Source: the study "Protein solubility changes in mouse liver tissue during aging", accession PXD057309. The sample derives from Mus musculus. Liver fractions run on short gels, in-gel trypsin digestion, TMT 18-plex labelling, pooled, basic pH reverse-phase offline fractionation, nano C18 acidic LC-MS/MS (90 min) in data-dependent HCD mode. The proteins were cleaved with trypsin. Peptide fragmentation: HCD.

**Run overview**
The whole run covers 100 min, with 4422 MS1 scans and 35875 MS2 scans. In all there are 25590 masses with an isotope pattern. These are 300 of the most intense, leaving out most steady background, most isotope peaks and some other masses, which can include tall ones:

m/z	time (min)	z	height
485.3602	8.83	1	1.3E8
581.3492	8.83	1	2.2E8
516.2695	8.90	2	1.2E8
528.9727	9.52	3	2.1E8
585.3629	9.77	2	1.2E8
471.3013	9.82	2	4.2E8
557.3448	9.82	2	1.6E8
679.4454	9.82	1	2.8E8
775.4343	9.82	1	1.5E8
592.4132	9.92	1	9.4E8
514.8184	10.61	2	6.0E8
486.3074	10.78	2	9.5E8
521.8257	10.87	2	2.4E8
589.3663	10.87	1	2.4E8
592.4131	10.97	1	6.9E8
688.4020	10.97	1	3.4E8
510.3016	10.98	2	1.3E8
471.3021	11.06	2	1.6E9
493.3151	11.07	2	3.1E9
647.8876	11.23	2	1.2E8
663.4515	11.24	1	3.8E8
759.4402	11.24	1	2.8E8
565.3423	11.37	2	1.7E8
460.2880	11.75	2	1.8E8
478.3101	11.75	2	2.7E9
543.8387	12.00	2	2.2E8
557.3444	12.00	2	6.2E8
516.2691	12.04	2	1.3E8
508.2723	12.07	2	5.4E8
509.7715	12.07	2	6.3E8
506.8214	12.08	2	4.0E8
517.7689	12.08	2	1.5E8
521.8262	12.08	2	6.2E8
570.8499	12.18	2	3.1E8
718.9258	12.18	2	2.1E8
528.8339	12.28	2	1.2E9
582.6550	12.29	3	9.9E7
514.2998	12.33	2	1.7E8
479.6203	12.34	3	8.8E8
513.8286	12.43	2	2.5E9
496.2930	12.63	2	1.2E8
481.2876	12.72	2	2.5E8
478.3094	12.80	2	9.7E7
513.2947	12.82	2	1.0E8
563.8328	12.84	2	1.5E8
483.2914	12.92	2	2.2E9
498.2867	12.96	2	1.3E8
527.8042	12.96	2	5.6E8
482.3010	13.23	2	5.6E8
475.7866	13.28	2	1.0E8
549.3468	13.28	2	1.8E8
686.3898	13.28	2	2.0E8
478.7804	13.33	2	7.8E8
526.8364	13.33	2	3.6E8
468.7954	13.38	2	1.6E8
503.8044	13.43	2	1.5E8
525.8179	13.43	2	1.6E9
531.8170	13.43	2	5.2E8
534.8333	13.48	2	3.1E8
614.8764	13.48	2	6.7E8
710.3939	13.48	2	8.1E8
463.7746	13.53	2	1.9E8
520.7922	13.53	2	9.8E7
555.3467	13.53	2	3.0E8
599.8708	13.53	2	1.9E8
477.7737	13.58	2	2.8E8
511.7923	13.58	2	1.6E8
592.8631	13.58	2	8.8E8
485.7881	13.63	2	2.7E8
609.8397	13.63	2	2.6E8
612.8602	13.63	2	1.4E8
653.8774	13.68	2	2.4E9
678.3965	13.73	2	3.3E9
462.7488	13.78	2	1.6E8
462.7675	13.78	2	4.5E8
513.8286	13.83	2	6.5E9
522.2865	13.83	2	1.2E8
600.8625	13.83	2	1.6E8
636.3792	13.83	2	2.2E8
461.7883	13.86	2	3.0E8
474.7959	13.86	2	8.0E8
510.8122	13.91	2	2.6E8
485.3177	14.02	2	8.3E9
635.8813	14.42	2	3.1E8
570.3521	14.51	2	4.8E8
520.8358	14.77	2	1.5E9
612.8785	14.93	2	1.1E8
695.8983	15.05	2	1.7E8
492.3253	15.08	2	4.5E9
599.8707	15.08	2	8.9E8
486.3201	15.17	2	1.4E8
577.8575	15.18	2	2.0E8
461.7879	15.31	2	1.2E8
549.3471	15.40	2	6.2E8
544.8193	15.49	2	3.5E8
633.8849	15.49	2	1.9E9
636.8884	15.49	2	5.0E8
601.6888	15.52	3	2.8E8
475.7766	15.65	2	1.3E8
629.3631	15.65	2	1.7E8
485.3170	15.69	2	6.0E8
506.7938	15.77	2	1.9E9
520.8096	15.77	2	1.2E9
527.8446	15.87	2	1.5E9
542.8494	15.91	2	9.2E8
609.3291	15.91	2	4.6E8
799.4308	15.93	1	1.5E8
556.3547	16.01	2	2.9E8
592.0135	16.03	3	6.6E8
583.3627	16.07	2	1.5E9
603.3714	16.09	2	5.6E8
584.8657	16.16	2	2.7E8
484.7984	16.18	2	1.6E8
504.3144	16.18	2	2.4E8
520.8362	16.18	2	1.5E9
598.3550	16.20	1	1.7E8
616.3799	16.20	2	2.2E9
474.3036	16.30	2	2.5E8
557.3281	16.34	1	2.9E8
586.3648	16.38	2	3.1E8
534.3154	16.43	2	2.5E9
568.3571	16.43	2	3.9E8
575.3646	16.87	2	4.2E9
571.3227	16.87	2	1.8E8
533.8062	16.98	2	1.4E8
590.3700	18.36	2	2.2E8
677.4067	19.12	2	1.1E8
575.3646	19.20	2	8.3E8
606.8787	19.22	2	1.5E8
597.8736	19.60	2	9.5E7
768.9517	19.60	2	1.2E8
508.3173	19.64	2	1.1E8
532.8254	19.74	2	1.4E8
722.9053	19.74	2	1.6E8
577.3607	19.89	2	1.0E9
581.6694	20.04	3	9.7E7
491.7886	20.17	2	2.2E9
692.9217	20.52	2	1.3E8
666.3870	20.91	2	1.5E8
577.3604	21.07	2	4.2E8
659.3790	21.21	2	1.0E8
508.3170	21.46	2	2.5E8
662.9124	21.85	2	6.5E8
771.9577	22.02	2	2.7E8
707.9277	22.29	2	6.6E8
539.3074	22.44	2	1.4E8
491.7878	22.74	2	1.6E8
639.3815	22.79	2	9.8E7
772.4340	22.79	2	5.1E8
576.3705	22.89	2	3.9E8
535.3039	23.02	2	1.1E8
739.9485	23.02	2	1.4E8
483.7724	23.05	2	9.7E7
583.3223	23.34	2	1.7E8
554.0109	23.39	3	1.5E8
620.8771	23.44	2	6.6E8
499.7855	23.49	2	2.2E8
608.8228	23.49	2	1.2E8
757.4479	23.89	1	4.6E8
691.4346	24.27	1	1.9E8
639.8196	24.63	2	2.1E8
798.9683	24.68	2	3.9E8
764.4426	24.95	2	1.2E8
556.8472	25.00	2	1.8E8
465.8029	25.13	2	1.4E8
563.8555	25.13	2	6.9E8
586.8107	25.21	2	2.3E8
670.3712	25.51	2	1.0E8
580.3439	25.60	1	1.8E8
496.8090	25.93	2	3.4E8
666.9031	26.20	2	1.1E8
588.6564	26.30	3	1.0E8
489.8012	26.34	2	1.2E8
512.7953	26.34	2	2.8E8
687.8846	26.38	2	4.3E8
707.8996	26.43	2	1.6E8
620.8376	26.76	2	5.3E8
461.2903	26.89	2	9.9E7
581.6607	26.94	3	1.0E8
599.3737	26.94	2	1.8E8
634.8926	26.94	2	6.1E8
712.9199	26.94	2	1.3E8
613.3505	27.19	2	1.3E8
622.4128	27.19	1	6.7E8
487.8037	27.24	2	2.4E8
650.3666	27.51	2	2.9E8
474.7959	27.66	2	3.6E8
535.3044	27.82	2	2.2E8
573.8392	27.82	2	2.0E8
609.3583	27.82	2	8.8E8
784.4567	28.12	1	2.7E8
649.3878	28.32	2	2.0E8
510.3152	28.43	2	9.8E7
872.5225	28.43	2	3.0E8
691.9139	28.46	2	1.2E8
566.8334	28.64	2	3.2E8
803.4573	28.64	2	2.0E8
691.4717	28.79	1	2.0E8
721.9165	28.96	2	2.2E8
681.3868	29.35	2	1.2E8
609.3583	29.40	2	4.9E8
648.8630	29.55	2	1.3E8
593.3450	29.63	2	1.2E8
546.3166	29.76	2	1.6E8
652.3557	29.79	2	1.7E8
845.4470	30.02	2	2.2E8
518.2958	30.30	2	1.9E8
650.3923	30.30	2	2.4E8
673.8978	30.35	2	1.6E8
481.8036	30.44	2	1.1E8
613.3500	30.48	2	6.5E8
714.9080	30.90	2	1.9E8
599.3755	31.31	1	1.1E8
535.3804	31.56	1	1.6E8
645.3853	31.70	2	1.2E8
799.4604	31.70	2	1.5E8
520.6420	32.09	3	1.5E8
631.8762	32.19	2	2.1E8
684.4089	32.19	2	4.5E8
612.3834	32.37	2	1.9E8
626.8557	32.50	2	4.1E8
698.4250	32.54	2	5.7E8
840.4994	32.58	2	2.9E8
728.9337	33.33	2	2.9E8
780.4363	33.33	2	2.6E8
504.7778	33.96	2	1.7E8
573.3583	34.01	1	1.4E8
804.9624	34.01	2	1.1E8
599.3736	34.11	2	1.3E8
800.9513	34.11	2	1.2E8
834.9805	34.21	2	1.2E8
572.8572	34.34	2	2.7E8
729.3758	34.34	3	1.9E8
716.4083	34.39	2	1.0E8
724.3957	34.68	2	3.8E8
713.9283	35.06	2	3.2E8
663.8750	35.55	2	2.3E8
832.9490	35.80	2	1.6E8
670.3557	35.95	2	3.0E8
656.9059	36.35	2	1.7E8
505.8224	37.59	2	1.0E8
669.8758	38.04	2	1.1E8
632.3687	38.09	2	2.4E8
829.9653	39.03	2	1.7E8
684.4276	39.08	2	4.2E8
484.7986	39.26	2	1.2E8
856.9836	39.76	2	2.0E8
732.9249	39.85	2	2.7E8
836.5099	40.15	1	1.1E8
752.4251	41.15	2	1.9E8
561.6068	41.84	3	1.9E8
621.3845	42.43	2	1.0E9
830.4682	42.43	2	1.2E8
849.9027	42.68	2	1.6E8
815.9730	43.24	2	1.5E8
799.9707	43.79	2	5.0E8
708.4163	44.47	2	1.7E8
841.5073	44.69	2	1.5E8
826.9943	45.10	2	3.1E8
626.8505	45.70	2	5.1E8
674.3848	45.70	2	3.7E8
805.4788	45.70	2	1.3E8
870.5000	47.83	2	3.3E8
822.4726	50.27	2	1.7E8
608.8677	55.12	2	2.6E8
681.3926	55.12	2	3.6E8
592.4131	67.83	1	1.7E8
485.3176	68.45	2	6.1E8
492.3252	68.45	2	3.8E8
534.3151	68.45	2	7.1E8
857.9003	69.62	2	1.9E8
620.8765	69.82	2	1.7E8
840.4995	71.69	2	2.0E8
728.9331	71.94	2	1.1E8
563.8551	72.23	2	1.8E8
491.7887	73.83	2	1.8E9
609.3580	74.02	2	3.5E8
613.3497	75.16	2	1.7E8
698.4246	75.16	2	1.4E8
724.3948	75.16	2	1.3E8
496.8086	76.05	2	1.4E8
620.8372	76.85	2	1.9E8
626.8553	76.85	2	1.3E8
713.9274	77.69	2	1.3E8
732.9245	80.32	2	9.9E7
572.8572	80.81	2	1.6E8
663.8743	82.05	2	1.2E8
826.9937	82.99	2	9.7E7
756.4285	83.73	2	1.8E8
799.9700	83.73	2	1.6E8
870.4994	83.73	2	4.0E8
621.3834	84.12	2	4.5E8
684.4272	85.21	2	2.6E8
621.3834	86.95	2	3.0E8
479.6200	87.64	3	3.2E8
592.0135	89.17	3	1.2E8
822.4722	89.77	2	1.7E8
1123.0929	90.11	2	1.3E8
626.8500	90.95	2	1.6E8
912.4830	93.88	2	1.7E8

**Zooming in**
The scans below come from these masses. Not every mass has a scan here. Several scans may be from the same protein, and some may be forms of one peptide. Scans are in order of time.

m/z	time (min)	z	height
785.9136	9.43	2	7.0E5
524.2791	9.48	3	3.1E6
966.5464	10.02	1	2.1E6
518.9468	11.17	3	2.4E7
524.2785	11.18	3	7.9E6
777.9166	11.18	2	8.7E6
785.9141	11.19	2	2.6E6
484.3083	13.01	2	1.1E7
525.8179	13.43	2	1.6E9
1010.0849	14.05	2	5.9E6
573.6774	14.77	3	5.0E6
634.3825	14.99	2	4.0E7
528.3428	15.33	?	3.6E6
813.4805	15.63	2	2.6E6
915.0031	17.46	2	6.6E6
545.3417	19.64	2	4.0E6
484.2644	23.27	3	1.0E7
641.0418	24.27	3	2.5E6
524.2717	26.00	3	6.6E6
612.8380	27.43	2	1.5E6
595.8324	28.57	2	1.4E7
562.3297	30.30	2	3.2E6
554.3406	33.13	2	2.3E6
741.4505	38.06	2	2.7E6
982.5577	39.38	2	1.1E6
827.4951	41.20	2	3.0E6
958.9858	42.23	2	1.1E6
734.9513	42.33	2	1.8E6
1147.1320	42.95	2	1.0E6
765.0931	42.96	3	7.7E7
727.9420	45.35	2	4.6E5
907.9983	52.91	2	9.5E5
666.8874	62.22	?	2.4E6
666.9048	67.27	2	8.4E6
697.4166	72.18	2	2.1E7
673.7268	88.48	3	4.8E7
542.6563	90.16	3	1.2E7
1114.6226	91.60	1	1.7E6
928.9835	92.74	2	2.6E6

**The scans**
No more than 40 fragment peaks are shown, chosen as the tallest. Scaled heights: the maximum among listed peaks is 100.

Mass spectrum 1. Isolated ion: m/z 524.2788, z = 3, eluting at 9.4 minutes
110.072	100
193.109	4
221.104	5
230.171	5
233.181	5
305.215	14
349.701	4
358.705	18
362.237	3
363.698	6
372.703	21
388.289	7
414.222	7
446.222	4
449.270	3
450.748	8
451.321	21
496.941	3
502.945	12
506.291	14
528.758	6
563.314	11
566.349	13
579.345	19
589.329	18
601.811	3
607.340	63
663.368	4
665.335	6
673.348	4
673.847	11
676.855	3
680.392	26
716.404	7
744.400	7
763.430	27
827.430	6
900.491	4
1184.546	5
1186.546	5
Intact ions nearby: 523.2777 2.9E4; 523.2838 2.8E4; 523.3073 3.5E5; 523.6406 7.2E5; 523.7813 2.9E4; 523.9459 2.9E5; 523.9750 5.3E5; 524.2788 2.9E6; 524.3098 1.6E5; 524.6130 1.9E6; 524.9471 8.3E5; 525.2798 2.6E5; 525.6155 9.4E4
Candidate: (+304.21)-GSGTHM(+15.99)NDK(+304.21)
Confidence: almost certain
From: Basigin (Bsg, P18572)
Annotated peaks: {"110.07": "imm. H", "305.22": "whole tag", "362.24": "b1", "363.70": "b5-H2O 2+", "372.70": "b5 2+", "414.22": "y4 2+", "446.22": "b6 2+", "449.27": "b2", "451.32": "y1", "502.95": "parent-CH4SO 3+", "506.29": "b3", "566.35": "y2", "579.35": "a4", "589.33": "b4-H2O", "607.34": "b4", "663.37": "y3-NH3", "680.39": "y3", "716.40": "a5", "744.40": "b5", "763.43": "y4-CH4SO", "827.43": "y4", "900.49": "y5-CH4SO"}

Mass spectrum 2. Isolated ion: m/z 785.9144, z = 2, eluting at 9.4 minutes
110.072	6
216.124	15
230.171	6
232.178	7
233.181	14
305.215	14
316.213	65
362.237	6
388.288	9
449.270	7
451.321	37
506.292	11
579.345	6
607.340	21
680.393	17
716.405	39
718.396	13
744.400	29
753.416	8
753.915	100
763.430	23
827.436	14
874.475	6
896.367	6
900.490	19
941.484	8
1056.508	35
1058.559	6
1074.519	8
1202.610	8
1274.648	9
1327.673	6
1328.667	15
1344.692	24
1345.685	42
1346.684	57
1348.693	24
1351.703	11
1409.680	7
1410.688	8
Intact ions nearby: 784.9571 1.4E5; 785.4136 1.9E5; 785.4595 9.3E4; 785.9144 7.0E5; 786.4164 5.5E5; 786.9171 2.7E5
Same neutral mass as scan 1, in a different charge state and at about the same time. Recurring here: scan 1's b1, b2, b3, b4, b5, y1, y3 and y4.
Candidate: (+304.21)-GSGTHM(+15.99)NDK(+304.21)
Confidence: almost certain
From: Basigin (Bsg, P18572)
Annotated peaks: {"110.07": "imm. H", "305.22": "whole tag", "362.24": "b1", "449.27": "b2", "451.32": "y1", "506.29": "b3", "579.35": "a4", "607.34": "b4", "680.39": "y3", "716.41": "a5", "744.40": "b5", "753.92": "parent-CH4SO 2+", "763.43": "y4-CH4SO", "827.44": "y4", "900.49": "y5-CH4SO", "941.48": "b7-CH4SO", "1056.51": "b8-CH4SO", "1058.56": "y7-CH4SO"}

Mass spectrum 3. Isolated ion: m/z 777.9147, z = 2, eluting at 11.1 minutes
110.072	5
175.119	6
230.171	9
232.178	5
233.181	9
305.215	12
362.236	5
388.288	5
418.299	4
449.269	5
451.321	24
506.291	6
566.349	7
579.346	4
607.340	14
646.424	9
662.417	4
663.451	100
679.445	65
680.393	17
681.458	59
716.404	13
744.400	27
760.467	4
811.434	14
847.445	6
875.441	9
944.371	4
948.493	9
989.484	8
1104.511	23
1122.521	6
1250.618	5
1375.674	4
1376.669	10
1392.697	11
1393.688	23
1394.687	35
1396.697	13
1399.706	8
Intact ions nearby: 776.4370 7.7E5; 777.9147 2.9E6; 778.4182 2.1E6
Relative to scan 2, the neutral mass is about 16.00 Da lighter. The peaks in common include that scan's b1, b2, b3, b4, b5, y1 and y3. Shifted by that mass: that scan's y4 to 811.43.
Candidate: (+304.21)-GSGTHMNDK(+304.21)
Confidence: almost certain
From: Basigin (Bsg, P18572)
Annotated peaks: {"110.07": "imm. H", "305.22": "whole tag", "362.24": "b1", "449.27": "b2", "451.32": "y1", "506.29": "b3", "566.35": "y2", "579.35": "a4", "607.34": "b4", "680.39": "y3", "716.40": "a5", "744.40": "b5", "811.43": "y4", "847.45": "a6", "875.44": "b6", "948.49": "y5", "989.48": "b7", "1104.51": "b8"}

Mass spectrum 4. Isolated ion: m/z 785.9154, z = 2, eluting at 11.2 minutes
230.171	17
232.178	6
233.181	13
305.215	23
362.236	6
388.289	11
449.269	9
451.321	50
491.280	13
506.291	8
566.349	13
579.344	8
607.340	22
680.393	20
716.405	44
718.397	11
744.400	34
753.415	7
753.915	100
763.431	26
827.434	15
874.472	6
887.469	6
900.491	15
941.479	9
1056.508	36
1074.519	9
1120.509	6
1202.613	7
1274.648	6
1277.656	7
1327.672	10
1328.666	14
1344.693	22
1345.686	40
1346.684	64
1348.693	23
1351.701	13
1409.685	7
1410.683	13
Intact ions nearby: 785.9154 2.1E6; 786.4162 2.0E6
Same neutral mass as scan 1, at another charge, but 2 min later. The peaks in common include that scan's b2, b3, b4, b5, y1, y2, y3 and y4.
Candidate: (+304.21)-GSGTHM(+15.99)NDK(+304.21)
Confidence: almost certain
From: Basigin (Bsg, P18572)
Annotated peaks: {"305.22": "whole tag", "362.24": "b1", "449.27": "b2", "451.32": "y1", "506.29": "b3", "566.35": "y2", "579.34": "a4", "607.34": "b4", "680.39": "y3", "716.41": "a5", "744.40": "b5", "753.92": "parent-CH4SO 2+", "763.43": "y4-CH4SO", "827.43": "y4", "900.49": "y5-CH4SO", "941.48": "b7-CH4SO", "1056.51": "b8-CH4SO", "1120.51": "b8"}

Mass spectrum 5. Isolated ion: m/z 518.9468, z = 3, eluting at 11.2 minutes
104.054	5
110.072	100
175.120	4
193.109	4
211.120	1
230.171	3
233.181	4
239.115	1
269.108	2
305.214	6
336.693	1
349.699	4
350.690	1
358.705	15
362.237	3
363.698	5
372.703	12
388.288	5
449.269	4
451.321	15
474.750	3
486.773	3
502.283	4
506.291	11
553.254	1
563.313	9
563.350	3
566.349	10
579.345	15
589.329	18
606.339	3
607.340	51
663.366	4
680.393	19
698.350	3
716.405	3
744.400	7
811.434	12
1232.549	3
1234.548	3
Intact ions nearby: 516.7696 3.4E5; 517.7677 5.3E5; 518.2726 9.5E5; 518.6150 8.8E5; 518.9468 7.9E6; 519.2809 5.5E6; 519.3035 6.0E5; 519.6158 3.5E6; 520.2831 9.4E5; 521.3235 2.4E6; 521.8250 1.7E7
The same neutral mass as scan 3, at another charge and at about the same time. Recurring here: scan 3's b2, b3, b4, b5, y1, y2, y3 and y4.
Candidate: (+304.21)-GSGTHMNDK(+304.21)
Confidence: almost certain
From: Basigin (Bsg, P18572)
Annotated peaks: {"104.05": "imm. M", "110.07": "imm. H", "211.12": "int(TH-CO)", "239.12": "int(TH)", "269.11": "int(HM)", "305.21": "whole tag", "362.24": "b1", "363.70": "b5-H2O 2+", "372.70": "b5 2+", "449.27": "b2", "451.32": "y1", "474.75": "y5 2+", "506.29": "b3", "566.35": "y2", "579.35": "a4", "589.33": "b4-H2O", "607.34": "b4", "663.37": "y3-NH3", "680.39": "y3", "716.41": "a5", "744.40": "b5", "811.43": "y4"}

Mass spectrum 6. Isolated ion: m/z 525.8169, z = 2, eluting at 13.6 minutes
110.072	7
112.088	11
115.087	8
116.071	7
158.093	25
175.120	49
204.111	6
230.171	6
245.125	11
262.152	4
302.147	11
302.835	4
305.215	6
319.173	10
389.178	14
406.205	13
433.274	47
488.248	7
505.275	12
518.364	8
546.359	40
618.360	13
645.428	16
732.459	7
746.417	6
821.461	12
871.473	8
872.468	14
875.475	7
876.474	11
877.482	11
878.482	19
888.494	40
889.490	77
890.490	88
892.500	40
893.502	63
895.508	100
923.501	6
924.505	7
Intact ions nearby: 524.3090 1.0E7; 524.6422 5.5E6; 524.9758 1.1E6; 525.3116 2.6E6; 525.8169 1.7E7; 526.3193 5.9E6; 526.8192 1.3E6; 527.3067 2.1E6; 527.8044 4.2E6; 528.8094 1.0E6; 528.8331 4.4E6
Candidate: (+304.21)-QIVSGSR
Confidence: almost certain
From: Small ribosomal subunit protein RACK1 (Rack1, P68040)
Annotated peaks: {"112.09": "imm. R-NH3", "158.09": "y1-NH3", "175.12": "y1", "245.13": "y2-NH3", "262.15": "y2", "302.15": "y3-NH3", "305.22": "whole tag", "319.17": "y3", "389.18": "y4-NH3", "406.21": "y4", "433.27": "b1", "488.25": "y5-NH3", "505.28": "y5", "518.36": "a2", "546.36": "b2", "618.36": "y6", "645.43": "b3", "732.46": "b4"}

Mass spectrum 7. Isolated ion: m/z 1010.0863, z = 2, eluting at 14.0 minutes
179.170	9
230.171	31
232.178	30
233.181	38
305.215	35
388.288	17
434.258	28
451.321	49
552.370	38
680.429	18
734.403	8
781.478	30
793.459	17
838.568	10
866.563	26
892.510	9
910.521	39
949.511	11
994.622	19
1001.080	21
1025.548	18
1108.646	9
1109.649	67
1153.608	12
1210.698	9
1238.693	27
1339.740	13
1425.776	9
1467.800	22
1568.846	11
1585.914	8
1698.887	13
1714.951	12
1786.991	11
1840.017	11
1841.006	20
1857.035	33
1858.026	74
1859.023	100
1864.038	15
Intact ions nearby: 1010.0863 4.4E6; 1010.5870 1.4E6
Candidate: (+304.21)-EK(+304.21)QDETQTK(+304.21)
Confidence: almost certain
From: Catenin alpha-1 (Ctnna1, P26231)
Annotated peaks: {"305.22": "whole tag", "434.26": "b1", "451.32": "y1", "552.37": "y2", "680.43": "y3", "734.40": "b7 2+", "781.48": "y4", "793.46": "y8 2+", "838.57": "a2", "866.56": "b2", "892.51": "y5-H2O", "910.52": "y5", "994.62": "b3", "1001.08": "parent-H2O 2+", "1025.55": "y6", "1109.65": "b4", "1153.61": "y7", "1210.70": "a5", "1238.69": "b5", "1339.74": "b6", "1467.80": "b7", "1568.85": "b8", "1585.91": "y8"}

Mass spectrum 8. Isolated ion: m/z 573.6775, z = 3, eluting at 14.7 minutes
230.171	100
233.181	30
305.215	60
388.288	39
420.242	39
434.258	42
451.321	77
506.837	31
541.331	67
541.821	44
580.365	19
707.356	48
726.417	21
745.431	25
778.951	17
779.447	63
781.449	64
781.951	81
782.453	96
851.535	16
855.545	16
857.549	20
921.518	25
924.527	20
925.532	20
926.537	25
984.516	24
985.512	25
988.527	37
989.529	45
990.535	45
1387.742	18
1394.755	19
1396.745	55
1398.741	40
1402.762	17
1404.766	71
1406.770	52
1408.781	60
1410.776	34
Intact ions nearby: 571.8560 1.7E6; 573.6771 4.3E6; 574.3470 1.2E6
Candidate: (+304.21)-EASDK(+304.21)EK(+304.21)
Confidence: highly likely
From: Phosphatidylinositol 5-phosphate 4-kinase type-2 alpha (Pip4k2a, O70172) (or a close relative)
Annotated peaks: {"305.22": "whole tag", "434.26": "b1", "451.32": "y1", "506.84": "y3 2+", "580.37": "y2", "707.36": "b4"}

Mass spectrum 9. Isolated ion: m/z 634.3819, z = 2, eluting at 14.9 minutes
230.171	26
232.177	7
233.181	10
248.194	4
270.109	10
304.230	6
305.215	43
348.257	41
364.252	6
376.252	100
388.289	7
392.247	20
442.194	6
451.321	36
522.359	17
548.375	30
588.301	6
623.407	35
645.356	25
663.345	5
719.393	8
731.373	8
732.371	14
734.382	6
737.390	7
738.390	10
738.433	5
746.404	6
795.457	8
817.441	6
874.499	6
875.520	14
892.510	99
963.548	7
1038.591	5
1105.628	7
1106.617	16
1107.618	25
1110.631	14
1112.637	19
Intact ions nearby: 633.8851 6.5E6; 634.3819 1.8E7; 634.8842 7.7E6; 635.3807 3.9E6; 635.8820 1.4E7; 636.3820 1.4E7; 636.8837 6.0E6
Candidate: (+304.21)-APGDTAK(+304.21)
Confidence: almost certain
From: Peroxisomal biogenesis factor 19 (Pex19, Q8VCI5)
Annotated peaks: {"270.11": "int(PGD)", "305.22": "whole tag", "348.26": "a1", "376.25": "b1", "442.19": "int(PGDTA)", "451.32": "y1", "522.36": "y2", "623.41": "y3", "645.36": "b4", "738.43": "y4", "746.40": "b5", "795.46": "y5", "817.44": "b6", "874.50": "y6-H2O", "892.51": "y6"}

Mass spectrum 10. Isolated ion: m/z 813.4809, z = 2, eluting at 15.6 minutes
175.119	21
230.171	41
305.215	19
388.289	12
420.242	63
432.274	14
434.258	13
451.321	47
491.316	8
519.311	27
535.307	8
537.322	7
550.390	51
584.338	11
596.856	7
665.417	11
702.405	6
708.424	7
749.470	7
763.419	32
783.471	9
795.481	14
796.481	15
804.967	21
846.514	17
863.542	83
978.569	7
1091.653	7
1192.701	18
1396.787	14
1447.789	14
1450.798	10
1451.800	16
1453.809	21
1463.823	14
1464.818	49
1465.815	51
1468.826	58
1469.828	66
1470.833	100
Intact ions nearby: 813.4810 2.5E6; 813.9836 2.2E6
Candidate: (+304.21)-ETLDQQK(+304.21)R
Confidence: almost certain
From: Coatomer subunit alpha (Copa, Q8CIE6)
Annotated peaks: {"175.12": "y1", "305.22": "whole tag", "432.27": "y4 2+", "434.26": "b1", "535.31": "b2", "537.32": "y6-H2O 2+", "596.86": "y7 2+", "763.42": "b4", "804.97": "parent-NH3 2+", "846.51": "y4-NH3", "863.54": "y4", "978.57": "y5", "1091.65": "y6", "1192.70": "y7"}

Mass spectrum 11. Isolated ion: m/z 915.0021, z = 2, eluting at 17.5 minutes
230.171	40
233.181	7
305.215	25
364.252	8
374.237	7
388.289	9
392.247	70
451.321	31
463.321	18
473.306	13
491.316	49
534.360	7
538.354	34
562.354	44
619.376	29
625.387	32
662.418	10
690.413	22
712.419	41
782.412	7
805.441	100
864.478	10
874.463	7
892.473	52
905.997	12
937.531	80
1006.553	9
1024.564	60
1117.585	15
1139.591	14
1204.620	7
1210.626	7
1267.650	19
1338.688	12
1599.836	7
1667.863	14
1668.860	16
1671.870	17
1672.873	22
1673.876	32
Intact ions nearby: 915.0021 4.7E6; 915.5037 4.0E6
Candidate: (+304.21)-SVAGADSPQSSSK(+304.21)
Confidence: almost certain
From: Isoleucine--tRNA ligase, mitochondrial (Iars2, Q8BIJ6)
Annotated peaks: {"305.22": "whole tag", "364.25": "a1", "392.25": "b1", "451.32": "y1", "463.32": "a2", "473.31": "b2-H2O", "491.32": "b2", "534.36": "a3", "538.35": "y2", "562.35": "b3", "619.38": "b4", "625.39": "y3", "662.42": "a5", "690.41": "b5", "712.42": "y4", "805.44": "b6", "864.48": "a7", "874.46": "b7-H2O", "892.47": "b7", "906.00": "parent-H2O 2+", "937.53": "y6", "1006.55": "y7-H2O", "1024.56": "y7", "1117.59": "b9", "1139.59": "y8", "1204.62": "b10", "1210.63": "y9", "1267.65": "y10", "1338.69": "y11"}

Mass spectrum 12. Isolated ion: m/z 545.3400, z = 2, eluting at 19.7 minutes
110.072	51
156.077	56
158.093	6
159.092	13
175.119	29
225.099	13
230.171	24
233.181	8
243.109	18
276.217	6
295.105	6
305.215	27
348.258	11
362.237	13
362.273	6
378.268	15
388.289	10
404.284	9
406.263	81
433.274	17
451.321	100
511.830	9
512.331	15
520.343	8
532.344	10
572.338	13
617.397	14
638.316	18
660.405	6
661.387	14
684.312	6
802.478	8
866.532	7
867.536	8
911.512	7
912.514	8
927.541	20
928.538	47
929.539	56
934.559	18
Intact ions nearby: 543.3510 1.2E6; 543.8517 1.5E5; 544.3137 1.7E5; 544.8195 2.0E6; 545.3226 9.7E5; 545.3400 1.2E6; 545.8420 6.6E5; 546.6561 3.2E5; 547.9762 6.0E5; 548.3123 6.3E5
Candidate: (+304.21)-VQQAALR
Confidence: more likely than not
Lower-ranked matches: (+304.21)-VQGALAAR (less likely)
More than one sequence is compatible with the scan.
From: Ribosome biogenesis protein NOP53 (Nop53, Q8BK35), if the peptide is right
Annotated peaks, taking the likeliest candidate: {"158.09": "y1-NH3", "175.12": "y1", "305.22": "whole tag", "404.28": "b1", "532.34": "b2", "660.41": "b3", "802.48": "b5"}

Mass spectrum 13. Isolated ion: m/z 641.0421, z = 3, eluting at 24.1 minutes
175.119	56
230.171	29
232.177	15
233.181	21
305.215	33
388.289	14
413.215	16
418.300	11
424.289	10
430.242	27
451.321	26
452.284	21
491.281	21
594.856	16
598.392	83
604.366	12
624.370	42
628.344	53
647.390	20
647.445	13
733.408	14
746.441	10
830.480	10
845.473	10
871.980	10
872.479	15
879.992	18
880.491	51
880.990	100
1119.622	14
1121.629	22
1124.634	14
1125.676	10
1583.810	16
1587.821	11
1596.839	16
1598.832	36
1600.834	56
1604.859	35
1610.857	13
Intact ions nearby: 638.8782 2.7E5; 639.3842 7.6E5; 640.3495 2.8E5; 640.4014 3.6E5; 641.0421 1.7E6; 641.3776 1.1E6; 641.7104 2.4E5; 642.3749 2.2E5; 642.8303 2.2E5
Candidate: (+304.21)-GEIEQK(+304.21)PTPASR
Confidence: almost certain
From: FERM, ARHGEF and pleckstrin domain-containing protein 1 (Farp1, F8VPU2)
Annotated peaks: {"175.12": "y1", "305.22": "whole tag", "413.22": "y4-NH3", "430.24": "y4", "491.28": "b2", "594.86": "y8 2+", "604.37": "b3", "628.34": "y6", "647.39": "b6 2+", "733.41": "b4", "746.44": "b8 2+", "830.48": "b10 2+"}

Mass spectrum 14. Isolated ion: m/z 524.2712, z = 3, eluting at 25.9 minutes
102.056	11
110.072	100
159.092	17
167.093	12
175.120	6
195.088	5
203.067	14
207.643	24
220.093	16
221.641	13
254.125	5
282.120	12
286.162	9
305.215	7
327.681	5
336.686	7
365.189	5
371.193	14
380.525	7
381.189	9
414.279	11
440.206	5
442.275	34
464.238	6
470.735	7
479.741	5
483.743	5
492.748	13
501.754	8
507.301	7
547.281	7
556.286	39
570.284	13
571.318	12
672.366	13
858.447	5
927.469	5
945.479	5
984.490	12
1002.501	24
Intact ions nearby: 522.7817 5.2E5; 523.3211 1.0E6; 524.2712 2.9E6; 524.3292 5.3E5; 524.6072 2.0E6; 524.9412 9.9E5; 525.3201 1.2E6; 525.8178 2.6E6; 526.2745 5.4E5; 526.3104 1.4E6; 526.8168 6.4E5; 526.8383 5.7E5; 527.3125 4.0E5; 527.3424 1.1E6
Candidate: (+304.21)-HETWSGHVISN
Confidence: almost certain
From: Calcium-regulated heat stable protein 1 (Carhsp1, Q9CR86)
Annotated peaks: {"102.06": "imm. E", "110.07": "imm. H", "159.09": "imm. W", "167.09": "int(GH-CO)", "195.09": "int(GH)", "203.07": "y2-NH3", "220.09": "y2", "221.64": "b1 2+", "282.12": "int(SGH)", "286.16": "b2 2+", "305.22": "whole tag", "327.68": "b3-H2O 2+", "336.69": "b3 2+", "381.19": "int(SGHV)", "414.28": "a1", "442.28": "b1", "464.24": "b5-H2O 2+", "492.75": "b6-H2O 2+", "501.75": "b6 2+", "570.28": "b7 2+", "571.32": "b2", "672.37": "b3", "858.45": "b4", "927.47": "b5-H2O", "945.48": "b5", "984.49": "b6-H2O", "1002.50": "b6"}

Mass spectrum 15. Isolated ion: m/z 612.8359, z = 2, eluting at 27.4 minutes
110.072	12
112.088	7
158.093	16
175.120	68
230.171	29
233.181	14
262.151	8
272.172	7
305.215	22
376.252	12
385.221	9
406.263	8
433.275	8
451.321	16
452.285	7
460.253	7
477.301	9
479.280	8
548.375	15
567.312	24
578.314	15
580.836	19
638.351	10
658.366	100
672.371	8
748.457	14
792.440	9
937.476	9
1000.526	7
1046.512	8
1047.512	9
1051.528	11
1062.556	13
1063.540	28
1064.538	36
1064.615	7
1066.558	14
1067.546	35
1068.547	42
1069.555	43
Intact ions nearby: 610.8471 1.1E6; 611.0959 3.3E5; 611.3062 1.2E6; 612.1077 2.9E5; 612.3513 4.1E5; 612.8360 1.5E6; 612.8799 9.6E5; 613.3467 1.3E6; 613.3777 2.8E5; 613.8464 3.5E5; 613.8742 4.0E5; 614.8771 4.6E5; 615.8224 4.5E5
Candidate: (+304.21)-FDAQGNLR
Confidence: highly likely
From: Phosphoenolpyruvate carboxykinase, cytosolic [GTP] (Pck1, Q9Z2V4)
Annotated peaks: {"112.09": "imm. R-NH3", "158.09": "y1-NH3", "175.12": "y1", "305.22": "whole tag", "385.22": "y3-NH3", "452.29": "b1", "567.31": "b2", "638.35": "b3", "658.37": "y6", "937.48": "b6"}

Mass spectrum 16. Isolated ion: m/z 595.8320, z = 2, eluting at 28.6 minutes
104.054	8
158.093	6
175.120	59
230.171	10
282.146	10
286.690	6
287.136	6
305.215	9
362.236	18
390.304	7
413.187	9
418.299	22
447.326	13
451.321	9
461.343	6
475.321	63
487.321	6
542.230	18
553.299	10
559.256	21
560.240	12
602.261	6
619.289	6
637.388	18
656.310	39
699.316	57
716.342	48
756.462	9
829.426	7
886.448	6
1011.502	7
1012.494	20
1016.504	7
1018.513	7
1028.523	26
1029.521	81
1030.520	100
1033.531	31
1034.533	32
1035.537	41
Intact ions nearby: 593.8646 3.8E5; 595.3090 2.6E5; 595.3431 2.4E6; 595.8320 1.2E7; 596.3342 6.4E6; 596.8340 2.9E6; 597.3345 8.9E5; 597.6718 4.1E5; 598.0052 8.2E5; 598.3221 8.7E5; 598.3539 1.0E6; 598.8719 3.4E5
Candidate: (+304.21)-GLPPSMER
Confidence: almost certain
From: RNA-binding motif protein, X chromosome (Rbmx, Q9WV02) (or a close relative)
Annotated peaks: {"104.05": "imm. M", "158.09": "y1-NH3", "175.12": "y1", "282.15": "int(PPS)", "287.14": "y2-NH3", "305.22": "whole tag", "362.24": "b1", "413.19": "int(PPSM)", "447.33": "a2", "475.32": "b2", "542.23": "int(PPSME)", "602.26": "y5-NH3", "619.29": "y5", "699.32": "y6-NH3", "716.34": "y6", "756.46": "b5", "829.43": "y7"}

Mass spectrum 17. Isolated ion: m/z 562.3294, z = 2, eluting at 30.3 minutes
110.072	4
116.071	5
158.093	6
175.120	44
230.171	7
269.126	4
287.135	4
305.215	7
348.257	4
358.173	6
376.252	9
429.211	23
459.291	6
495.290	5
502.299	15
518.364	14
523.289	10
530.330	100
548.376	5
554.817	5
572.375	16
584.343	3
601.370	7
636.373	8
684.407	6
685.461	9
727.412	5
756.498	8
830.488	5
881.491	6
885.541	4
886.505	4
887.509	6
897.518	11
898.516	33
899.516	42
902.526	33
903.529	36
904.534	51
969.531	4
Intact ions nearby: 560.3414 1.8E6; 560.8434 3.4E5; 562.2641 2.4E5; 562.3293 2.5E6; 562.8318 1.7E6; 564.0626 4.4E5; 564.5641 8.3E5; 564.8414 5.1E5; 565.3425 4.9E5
Candidate: (+304.21)-AM(+15.99)ILAER
Confidence: almost certain
From: Small ribosomal subunit protein mS34 (Mrps34, Q9JIK9)
Annotated peaks: {"158.09": "y1-NH3", "175.12": "y1", "287.14": "y2-NH3", "305.22": "whole tag", "348.26": "a1", "358.17": "y3-NH3", "376.25": "b1", "459.29": "b2-CH4SO", "495.29": "a2", "523.29": "b2", "530.33": "parent-CH4SO 2+", "572.38": "b3-CH4SO", "584.34": "y5-NH3", "601.37": "y5", "636.37": "b3", "684.41": "y6-CH4SO", "685.46": "b4-CH4SO", "756.50": "b5-CH4SO", "885.54": "b6-CH4SO"}

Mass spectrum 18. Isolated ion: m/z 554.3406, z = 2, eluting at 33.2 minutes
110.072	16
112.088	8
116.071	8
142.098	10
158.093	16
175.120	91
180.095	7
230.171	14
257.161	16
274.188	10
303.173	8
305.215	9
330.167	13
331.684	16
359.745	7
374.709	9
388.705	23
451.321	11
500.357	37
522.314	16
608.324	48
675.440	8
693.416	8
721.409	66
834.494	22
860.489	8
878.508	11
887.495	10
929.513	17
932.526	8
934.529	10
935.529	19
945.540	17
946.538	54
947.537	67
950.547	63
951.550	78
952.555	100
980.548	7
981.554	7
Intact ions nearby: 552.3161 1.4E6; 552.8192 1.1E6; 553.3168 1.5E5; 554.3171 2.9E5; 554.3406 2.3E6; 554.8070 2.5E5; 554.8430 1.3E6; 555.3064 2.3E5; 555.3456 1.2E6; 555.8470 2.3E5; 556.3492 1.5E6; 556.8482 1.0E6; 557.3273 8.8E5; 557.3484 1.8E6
Candidate: (+304.21)-SSELLVR
Confidence: almost certain
From: Kinesin light chain 4 (Klc4, Q9DBS5)
Annotated peaks: {"112.09": "imm. R-NH3", "158.09": "y1-NH3", "175.12": "y1", "257.16": "y2-NH3", "274.19": "y2", "305.22": "whole tag", "330.17": "int(SEL)", "500.36": "y4", "608.32": "b3", "693.42": "a4", "721.41": "b4", "834.49": "b5"}

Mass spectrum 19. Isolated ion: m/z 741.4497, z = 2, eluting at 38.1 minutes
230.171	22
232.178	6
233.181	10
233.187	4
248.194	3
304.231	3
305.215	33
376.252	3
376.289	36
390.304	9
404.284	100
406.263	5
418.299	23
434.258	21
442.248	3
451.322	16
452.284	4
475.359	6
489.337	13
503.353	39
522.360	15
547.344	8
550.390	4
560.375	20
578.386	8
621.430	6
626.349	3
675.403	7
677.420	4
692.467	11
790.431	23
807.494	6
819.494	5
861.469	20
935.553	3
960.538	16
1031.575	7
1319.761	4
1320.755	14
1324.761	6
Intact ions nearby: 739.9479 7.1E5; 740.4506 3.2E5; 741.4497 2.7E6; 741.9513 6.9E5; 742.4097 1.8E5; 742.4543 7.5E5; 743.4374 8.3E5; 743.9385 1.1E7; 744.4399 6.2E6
Candidate: (+304.21)-EIQDAVAK(+304.21)
Confidence: almost certain
From: Antigen peptide transporter 2 (Tap2, P36371)
Annotated peaks: {"305.22": "whole tag", "406.26": "a1", "434.26": "b1", "451.32": "y1", "522.36": "y2", "547.34": "b2", "621.43": "y3", "675.40": "b3", "692.47": "y4", "790.43": "b4", "807.49": "y5", "861.47": "b5", "935.55": "y6", "960.54": "b6", "1031.58": "b7"}

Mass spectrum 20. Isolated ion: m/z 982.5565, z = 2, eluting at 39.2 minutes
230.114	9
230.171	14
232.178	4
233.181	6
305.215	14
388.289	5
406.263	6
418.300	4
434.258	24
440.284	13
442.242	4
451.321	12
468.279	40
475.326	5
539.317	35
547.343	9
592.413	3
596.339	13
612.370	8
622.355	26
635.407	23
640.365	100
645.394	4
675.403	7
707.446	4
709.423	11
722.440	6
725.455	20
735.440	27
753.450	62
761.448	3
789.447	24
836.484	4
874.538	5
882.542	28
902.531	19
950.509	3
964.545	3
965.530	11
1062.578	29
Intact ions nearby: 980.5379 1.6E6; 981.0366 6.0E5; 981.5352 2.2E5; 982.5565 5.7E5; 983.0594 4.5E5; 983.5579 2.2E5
Candidate: (+304.21)-EIQNLPENSPSK(+304.21)
Confidence: almost certain
From: ERO1-like protein beta (Ero1b, Q8R2E9)
Annotated peaks: {"305.22": "whole tag", "406.26": "a1", "434.26": "b1", "451.32": "y1", "547.34": "b2", "635.41": "y3", "675.40": "b3", "722.44": "y4", "761.45": "a4", "789.45": "b4", "836.48": "y5", "874.54": "a5", "902.53": "b5", "965.53": "y6", "1062.58": "y7"}

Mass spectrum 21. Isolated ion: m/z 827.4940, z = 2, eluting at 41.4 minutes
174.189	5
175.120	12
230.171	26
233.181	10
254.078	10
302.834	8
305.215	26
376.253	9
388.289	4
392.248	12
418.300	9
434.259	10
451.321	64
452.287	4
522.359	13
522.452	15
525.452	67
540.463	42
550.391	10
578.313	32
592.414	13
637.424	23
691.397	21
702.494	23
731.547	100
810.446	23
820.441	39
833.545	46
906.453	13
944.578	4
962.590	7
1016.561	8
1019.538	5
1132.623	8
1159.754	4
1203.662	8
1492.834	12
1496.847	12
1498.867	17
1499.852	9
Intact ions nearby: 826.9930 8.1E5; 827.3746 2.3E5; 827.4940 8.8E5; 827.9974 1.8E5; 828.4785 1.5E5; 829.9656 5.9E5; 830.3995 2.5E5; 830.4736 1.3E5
Candidate: (+304.21)-SGEIEPVSVK(+304.21) via the M+1 peak
Confidence: highly likely
From: 10 kDa heat shock protein, mitochondrial (Hspe1, Q64433)
Annotated peaks: {"305.22": "whole tag", "392.25": "b1", "451.32": "y1", "550.39": "y2", "578.31": "b3", "637.42": "y3", "691.40": "b4", "820.44": "b5", "833.55": "y5", "944.58": "y6-H2O", "962.59": "y6", "1016.56": "b7"}
Probably mixed in: (+304.21)-AGENETIIAK(+304.21) (2+), giving y2 522.36, b6 906.45, b7 1019.54, b8 1132.62, b9 1203.66

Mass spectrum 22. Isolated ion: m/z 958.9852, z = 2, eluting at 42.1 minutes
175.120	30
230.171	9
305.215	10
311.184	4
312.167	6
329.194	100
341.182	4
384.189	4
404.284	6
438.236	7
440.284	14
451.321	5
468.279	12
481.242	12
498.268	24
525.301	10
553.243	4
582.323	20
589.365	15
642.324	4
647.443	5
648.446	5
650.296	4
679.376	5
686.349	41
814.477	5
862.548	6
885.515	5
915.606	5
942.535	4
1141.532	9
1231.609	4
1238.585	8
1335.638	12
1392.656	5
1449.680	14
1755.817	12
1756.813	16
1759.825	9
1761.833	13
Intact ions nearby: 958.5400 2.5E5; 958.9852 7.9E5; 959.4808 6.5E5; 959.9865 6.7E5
Candidate: (+304.21)-YGGPPPGWDSTPPER
Confidence: almost certain
From: APOBEC1 complementation factor (A1cf, Q5YD48)
Annotated peaks: {"175.12": "y1", "305.22": "whole tag", "384.19": "y3-NH3", "440.28": "a1", "468.28": "b1", "481.24": "y4-NH3", "498.27": "y4", "525.30": "b2", "553.24": "int(PPGWD)", "582.32": "b3", "650.30": "int(PPPGWD)", "679.38": "b4", "686.35": "y6", "1141.53": "y10", "1231.61": "b9", "1238.59": "y11", "1335.64": "y12", "1392.66": "y13", "1449.68": "y14"}

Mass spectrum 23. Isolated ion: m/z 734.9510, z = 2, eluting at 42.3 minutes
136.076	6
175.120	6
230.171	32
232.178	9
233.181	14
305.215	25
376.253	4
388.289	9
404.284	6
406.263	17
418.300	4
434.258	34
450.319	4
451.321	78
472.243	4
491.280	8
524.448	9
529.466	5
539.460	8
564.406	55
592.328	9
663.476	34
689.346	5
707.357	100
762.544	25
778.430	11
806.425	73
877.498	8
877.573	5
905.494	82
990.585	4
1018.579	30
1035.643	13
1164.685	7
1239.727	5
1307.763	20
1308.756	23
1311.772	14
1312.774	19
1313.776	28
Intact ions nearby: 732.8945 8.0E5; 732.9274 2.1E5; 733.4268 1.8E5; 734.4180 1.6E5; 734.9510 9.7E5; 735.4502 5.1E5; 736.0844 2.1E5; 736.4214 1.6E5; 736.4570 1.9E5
Candidate: (+304.21)-EGTDVVIK(+304.21)
Confidence: almost certain
From: Isoleucine--tRNA ligase, mitochondrial (Iars2, Q8BIJ6)
Annotated peaks: {"305.22": "whole tag", "406.26": "a1", "434.26": "b1", "451.32": "y1", "491.28": "b2", "564.41": "y2", "592.33": "b3", "663.48": "y3", "689.35": "b4-H2O", "707.36": "b4", "762.54": "y4", "778.43": "a5", "806.43": "b5", "877.50": "a6", "877.57": "y5", "905.49": "b6", "990.59": "a7", "1018.58": "b7", "1035.64": "y7"}

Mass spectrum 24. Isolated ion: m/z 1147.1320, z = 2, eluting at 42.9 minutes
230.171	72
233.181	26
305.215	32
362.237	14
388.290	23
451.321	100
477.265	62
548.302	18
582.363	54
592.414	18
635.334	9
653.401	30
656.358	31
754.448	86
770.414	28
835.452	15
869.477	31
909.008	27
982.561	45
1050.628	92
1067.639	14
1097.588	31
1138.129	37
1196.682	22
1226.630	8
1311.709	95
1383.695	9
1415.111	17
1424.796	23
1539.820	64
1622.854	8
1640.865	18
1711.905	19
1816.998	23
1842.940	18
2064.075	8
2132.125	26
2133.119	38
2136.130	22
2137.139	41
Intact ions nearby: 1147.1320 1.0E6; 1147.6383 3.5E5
Candidate: (+304.21)-GDASK(+304.21)EDIDTAMK(+304.21)
Confidence: almost certain
From: Hydroxyacyl-coenzyme A dehydrogenase, mitochondrial (Hadh, Q61425)
Annotated peaks: {"305.22": "whole tag", "362.24": "b1", "451.32": "y1", "477.27": "b2", "548.30": "b3", "582.36": "y2", "635.33": "b4", "653.40": "y3", "656.36": "b7 2+", "754.45": "y4", "770.41": "b9 2+", "869.48": "y5", "909.01": "y11 2+", "982.56": "y6", "1067.64": "b5", "1097.59": "y7", "1138.13": "parent-H2O 2+", "1196.68": "b6", "1226.63": "y8", "1311.71": "b7", "1424.80": "b8", "1539.82": "b9", "1622.85": "b10-H2O", "1640.87": "b10", "1711.91": "b11", "1817.00": "y11", "1842.94": "b12"}

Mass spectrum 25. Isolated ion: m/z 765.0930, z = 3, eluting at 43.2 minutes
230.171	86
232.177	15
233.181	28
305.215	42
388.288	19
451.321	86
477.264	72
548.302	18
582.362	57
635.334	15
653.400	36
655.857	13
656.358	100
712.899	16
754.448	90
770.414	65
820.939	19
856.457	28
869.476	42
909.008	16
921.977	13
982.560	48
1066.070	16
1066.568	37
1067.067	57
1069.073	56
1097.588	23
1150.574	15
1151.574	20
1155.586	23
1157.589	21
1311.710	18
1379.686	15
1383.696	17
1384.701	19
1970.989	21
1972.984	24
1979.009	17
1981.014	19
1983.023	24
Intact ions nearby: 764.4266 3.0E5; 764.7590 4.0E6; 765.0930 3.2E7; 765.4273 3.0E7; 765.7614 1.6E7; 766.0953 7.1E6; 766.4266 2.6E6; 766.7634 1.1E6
The same neutral mass as scan 24, in a different charge state and at about the same time. Shared peaks include scan 24's y1, y2, y3, y4, y5, y6, y7 and y11 2+.
Candidate: (+304.21)-GDASK(+304.21)EDIDTAMK(+304.21)
Confidence: almost certain
From: Hydroxyacyl-coenzyme A dehydrogenase, mitochondrial (Hadh, Q61425)
Annotated peaks: {"305.22": "whole tag", "451.32": "y1", "477.26": "b2", "548.30": "b3", "582.36": "y2", "635.33": "b4", "653.40": "y3", "656.36": "b7 2+", "712.90": "b8 2+", "754.45": "y4", "770.41": "b9 2+", "820.94": "b10 2+", "856.46": "b11 2+", "869.48": "y5", "909.01": "y11 2+", "921.98": "b12 2+", "982.56": "y6", "1097.59": "y7", "1311.71": "b7"}

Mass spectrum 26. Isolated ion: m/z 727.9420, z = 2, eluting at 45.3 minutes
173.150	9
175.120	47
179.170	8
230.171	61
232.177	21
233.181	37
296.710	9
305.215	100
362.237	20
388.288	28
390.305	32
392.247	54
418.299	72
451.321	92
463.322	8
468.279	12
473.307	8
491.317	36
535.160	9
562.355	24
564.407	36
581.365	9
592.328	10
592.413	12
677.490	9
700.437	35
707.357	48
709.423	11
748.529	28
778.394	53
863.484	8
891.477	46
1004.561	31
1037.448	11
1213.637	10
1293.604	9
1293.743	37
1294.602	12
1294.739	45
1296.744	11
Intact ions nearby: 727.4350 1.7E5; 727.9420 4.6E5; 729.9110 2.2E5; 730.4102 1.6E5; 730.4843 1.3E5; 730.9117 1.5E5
Candidate: (+304.21)-GTEDALLK(+304.21)
Confidence: almost certain
From: Serum response factor-binding protein 1 (Srfbp1, Q9CZ91)
Annotated peaks: {"305.22": "whole tag", "362.24": "b1", "451.32": "y1", "564.41": "y2", "592.33": "b3", "677.49": "y3", "707.36": "b4", "748.53": "y4", "778.39": "b5", "863.48": "a6", "891.48": "b6", "1004.56": "b7"}

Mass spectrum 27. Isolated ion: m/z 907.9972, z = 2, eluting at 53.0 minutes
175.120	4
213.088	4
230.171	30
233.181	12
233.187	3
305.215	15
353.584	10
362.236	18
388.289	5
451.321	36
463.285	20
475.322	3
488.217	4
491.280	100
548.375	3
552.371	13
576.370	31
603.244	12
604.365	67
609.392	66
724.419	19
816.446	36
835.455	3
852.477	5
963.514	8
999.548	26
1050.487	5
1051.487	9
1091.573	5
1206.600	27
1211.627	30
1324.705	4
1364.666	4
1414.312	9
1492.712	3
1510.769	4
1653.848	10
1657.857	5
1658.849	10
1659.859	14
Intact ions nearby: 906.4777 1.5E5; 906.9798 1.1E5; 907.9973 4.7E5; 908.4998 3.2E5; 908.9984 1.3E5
Candidate: (+304.21)-GELPDFQDGTK(+304.21)
Confidence: almost certain
From: AH receptor-interacting protein (Aip, O08915)
Annotated peaks: {"213.09": "int(PD)", "305.22": "whole tag", "362.24": "b1", "451.32": "y1", "463.29": "a2", "488.22": "int(PDFQ)", "491.28": "b2", "552.37": "y2", "576.37": "a3", "603.24": "int(PDFQD)", "604.37": "b3", "609.39": "y3", "724.42": "y4", "816.45": "b5", "835.46": "y5-NH3", "852.48": "y5", "963.51": "b6", "999.55": "y6", "1091.57": "b7", "1206.60": "b8", "1211.63": "y8", "1324.71": "y9", "1364.67": "b10"}

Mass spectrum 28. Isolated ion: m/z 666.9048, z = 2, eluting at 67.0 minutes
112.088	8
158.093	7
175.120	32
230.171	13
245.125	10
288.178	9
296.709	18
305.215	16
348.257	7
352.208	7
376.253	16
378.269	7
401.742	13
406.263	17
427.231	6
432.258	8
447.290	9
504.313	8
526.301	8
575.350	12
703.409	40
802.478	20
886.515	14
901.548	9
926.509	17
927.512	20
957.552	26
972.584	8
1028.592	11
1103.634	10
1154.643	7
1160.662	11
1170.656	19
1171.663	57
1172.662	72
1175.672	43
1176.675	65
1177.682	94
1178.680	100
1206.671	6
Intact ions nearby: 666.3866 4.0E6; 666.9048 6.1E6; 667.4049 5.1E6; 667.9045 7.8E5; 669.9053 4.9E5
Candidate: (+304.21)-AAGAQVVAVSR
Confidence: almost certain
From: L-xylulose reductase (Dcxr, Q91X52)
Annotated peaks: {"112.09": "imm. R-NH3", "158.09": "y1-NH3", "175.12": "y1", "245.13": "y2-NH3", "305.22": "whole tag", "348.26": "a1", "376.25": "b1", "432.26": "y4", "447.29": "b2", "504.31": "b3", "575.35": "b4", "703.41": "b5", "802.48": "b6", "886.52": "y9", "901.55": "b7", "957.55": "y10", "972.58": "b8"}

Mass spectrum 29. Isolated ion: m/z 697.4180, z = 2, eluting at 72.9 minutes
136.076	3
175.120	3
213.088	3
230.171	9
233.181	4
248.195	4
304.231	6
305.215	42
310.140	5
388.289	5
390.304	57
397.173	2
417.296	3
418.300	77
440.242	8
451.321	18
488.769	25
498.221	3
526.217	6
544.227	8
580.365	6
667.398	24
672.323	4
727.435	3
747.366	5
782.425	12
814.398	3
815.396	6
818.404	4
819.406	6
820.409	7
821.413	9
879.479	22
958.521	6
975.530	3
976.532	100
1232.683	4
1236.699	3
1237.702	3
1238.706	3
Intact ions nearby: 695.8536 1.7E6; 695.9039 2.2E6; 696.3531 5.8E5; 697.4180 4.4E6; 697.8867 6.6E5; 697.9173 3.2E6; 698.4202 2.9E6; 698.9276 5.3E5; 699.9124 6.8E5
Candidate: (+304.21)-IPPDSEK(+304.21)
Confidence: highly likely
From: Vigilin (Hdlbp, Q8VDJ3) (or a close relative)
Annotated peaks: {"213.09": "int(PD)", "305.22": "whole tag", "310.14": "int(PPD)", "390.30": "a1", "397.17": "int(PPDS)", "418.30": "b1", "440.24": "y5 2+", "451.32": "y1", "488.77": "y6 2+", "526.22": "int(PPDSE)", "580.37": "y2", "667.40": "y3", "727.44": "b4", "782.43": "y4", "879.48": "y5", "958.52": "y6-H2O", "976.53": "y6"}

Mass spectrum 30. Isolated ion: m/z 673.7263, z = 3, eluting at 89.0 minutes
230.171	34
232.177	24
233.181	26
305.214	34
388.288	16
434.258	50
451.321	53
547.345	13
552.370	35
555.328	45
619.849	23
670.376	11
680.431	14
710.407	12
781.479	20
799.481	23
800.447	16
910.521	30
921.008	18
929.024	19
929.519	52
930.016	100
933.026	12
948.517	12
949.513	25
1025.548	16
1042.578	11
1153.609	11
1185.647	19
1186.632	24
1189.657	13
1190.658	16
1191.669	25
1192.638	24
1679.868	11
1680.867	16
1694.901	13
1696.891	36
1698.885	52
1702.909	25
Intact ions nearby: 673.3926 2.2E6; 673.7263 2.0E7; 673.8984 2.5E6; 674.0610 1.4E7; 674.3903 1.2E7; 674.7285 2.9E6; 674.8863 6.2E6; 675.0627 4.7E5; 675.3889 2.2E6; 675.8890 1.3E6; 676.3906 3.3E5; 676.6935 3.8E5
The same neutral mass as scan 7, in a different charge state, but 75 min later. The peaks in common include that scan's b1, y1, y2, y3, y4, y5, y6 and y7.
Candidate: (+304.21)-EK(+304.21)QDETQTK(+304.21)
Confidence: almost certain
From: Catenin alpha-1 (Ctnna1, P26231)
Annotated peaks: {"305.21": "whole tag", "434.26": "b1", "451.32": "y1", "552.37": "y2", "555.33": "b4 2+", "619.85": "b5 2+", "670.38": "b6 2+", "680.43": "y3", "781.48": "y4", "910.52": "y5", "1025.55": "y6", "1153.61": "y7"}

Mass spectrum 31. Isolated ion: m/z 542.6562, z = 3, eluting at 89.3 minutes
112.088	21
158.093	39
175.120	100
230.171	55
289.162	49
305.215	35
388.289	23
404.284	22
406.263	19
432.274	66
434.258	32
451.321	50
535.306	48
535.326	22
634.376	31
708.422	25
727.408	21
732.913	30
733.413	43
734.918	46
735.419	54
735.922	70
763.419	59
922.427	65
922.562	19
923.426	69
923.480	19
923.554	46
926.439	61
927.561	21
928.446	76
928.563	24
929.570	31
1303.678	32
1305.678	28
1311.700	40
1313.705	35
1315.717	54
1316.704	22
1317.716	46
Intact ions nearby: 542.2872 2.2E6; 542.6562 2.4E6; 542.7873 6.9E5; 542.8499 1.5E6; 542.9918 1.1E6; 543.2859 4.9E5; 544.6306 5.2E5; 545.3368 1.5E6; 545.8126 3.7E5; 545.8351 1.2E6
The same neutral mass as scan 10, in a different charge state, but 74 min later. Recurring here: scan 10's b1, b2, b4, y1 and y4 2+.
Candidate: (+304.21)-ETLDQQK(+304.21)R
Confidence: almost certain
From: Coatomer subunit alpha (Copa, Q8CIE6)
Annotated peaks: {"112.09": "imm. R-NH3", "158.09": "y1-NH3", "175.12": "y1", "305.22": "whole tag", "406.26": "a1", "432.27": "y4 2+", "434.26": "b1", "535.31": "b2", "735.42": "a4", "763.42": "b4"}

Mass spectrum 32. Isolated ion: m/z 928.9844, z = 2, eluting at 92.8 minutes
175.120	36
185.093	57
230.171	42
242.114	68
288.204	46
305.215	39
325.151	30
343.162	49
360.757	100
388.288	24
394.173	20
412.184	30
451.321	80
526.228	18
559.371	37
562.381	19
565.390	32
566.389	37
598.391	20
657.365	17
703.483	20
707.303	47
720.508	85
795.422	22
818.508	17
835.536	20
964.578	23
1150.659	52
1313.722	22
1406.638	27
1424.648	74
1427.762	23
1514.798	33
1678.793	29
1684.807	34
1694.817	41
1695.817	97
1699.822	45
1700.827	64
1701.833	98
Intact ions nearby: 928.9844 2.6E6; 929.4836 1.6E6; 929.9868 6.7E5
Candidate: (+42.01)-AAGTSNYWEDLRK(+304.21)
Confidence: almost certain
From: Golgi SNAP receptor complex member 1 (Gosr1, O88630)
Annotated peaks: {"185.09": "b2", "242.11": "b3", "305.22": "whole tag", "325.15": "b4-H2O", "343.16": "b4", "412.18": "b5-H2O", "451.32": "y1", "526.23": "b6-H2O", "657.37": "y7 2+", "703.48": "y3-NH3", "707.30": "b7", "720.51": "y3", "818.51": "y4-NH3", "835.54": "y4", "964.58": "y5", "1150.66": "y6", "1313.72": "y7", "1406.64": "b12", "1427.76": "y8", "1514.80": "y9"}

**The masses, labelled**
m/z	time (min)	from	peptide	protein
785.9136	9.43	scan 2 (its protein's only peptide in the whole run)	(+304.21)-GSGTHM(+15.99)NDK(+304.21)	Bsg (rests on one peptide)
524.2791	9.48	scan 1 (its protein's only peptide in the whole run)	(+304.21)-GSGTHM(+15.99)NDK(+304.21)	Bsg (rests on one peptide)
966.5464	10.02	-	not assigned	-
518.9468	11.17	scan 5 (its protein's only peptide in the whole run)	(+304.21)-GSGTHMNDK(+304.21)	Bsg (rests on one peptide)
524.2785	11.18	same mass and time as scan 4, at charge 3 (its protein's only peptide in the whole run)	(+304.21)-GSGTHM(+15.99)NDK(+304.21)	Bsg (rests on one peptide)
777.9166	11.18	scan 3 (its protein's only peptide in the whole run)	(+304.21)-GSGTHMNDK(+304.21)	Bsg (rests on one peptide)
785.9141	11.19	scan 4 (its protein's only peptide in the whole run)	(+304.21)-GSGTHM(+15.99)NDK(+304.21)	Bsg (rests on one peptide)
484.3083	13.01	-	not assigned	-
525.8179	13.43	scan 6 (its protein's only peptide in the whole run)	(+304.21)-QIVSGSR	Rack1 (rests on one peptide)
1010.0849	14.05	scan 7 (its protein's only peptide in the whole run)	(+304.21)-EK(+304.21)QDETQTK(+304.21)	Ctnna1 (rests on one peptide)
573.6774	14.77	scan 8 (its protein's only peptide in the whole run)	(+304.21)-EASDK(+304.21)EK(+304.21)	Pip4k2a (or a close relative) (rests on one peptide)
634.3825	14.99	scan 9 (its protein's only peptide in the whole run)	(+304.21)-APGDTAK(+304.21)	Pex19 (rests on one peptide)
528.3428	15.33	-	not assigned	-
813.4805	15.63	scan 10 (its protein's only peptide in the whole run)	(+304.21)-ETLDQQK(+304.21)R	Copa (rests on one peptide)
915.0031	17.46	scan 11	(+304.21)-SVAGADSPQSSSK(+304.21)	Iars2
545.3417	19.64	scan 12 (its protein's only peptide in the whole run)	(+304.21)-VQQAALR (uncertain)	Nop53, if the peptide is right (rests on one peptide)
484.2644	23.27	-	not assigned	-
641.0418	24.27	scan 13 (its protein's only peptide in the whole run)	(+304.21)-GEIEQK(+304.21)PTPASR	Farp1 (rests on one peptide)
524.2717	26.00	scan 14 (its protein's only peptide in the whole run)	(+304.21)-HETWSGHVISN	Carhsp1 (rests on one peptide)
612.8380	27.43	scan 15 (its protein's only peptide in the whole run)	(+304.21)-FDAQGNLR	Pck1 (rests on one peptide)
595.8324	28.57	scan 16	(+304.21)-GLPPSMER	Rbmx (or a close relative)
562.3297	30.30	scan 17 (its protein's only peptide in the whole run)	(+304.21)-AM(+15.99)ILAER	Mrps34 (rests on one peptide)
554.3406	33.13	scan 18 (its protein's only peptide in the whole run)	(+304.21)-SSELLVR	Klc4 (rests on one peptide)
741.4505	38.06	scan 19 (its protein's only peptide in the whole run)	(+304.21)-EIQDAVAK(+304.21)	Tap2 (rests on one peptide)
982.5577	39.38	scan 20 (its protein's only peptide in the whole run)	(+304.21)-EIQNLPENSPSK(+304.21)	Ero1b (rests on one peptide)
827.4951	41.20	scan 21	(+304.21)-SGEIEPVSVK(+304.21) via the M+1 peak	Hspe1
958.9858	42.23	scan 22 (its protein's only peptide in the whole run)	(+304.21)-YGGPPPGWDSTPPER	A1cf (rests on one peptide)
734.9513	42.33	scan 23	(+304.21)-EGTDVVIK(+304.21)	Iars2
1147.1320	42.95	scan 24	(+304.21)-GDASK(+304.21)EDIDTAMK(+304.21)	Hadh
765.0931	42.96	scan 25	(+304.21)-GDASK(+304.21)EDIDTAMK(+304.21)	Hadh
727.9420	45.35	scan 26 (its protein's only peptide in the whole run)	(+304.21)-GTEDALLK(+304.21)	Srfbp1 (rests on one peptide)
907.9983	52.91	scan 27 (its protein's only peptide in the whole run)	(+304.21)-GELPDFQDGTK(+304.21)	Aip (rests on one peptide)
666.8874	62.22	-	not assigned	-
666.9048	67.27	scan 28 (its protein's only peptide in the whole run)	(+304.21)-AAGAQVVAVSR	Dcxr (rests on one peptide)
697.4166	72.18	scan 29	(+304.21)-IPPDSEK(+304.21)	Hdlbp (or a close relative)
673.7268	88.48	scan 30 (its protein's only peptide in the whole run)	(+304.21)-EK(+304.21)QDETQTK(+304.21)	Ctnna1 (rests on one peptide)
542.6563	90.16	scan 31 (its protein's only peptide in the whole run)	(+304.21)-ETLDQQK(+304.21)R	Copa (rests on one peptide)
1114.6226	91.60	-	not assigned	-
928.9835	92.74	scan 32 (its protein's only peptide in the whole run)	(+42.01)-AAGTSNYWEDLRK(+304.21)	Gosr1 (rests on one peptide)

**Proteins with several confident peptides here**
- Scans 11 and 23: 2 peptides of Isoleucine--tRNA ligase, mitochondrial (Iars2, Q8BIJ6). These scans cover residues 44-56 and 438-445 of its 1012 residues.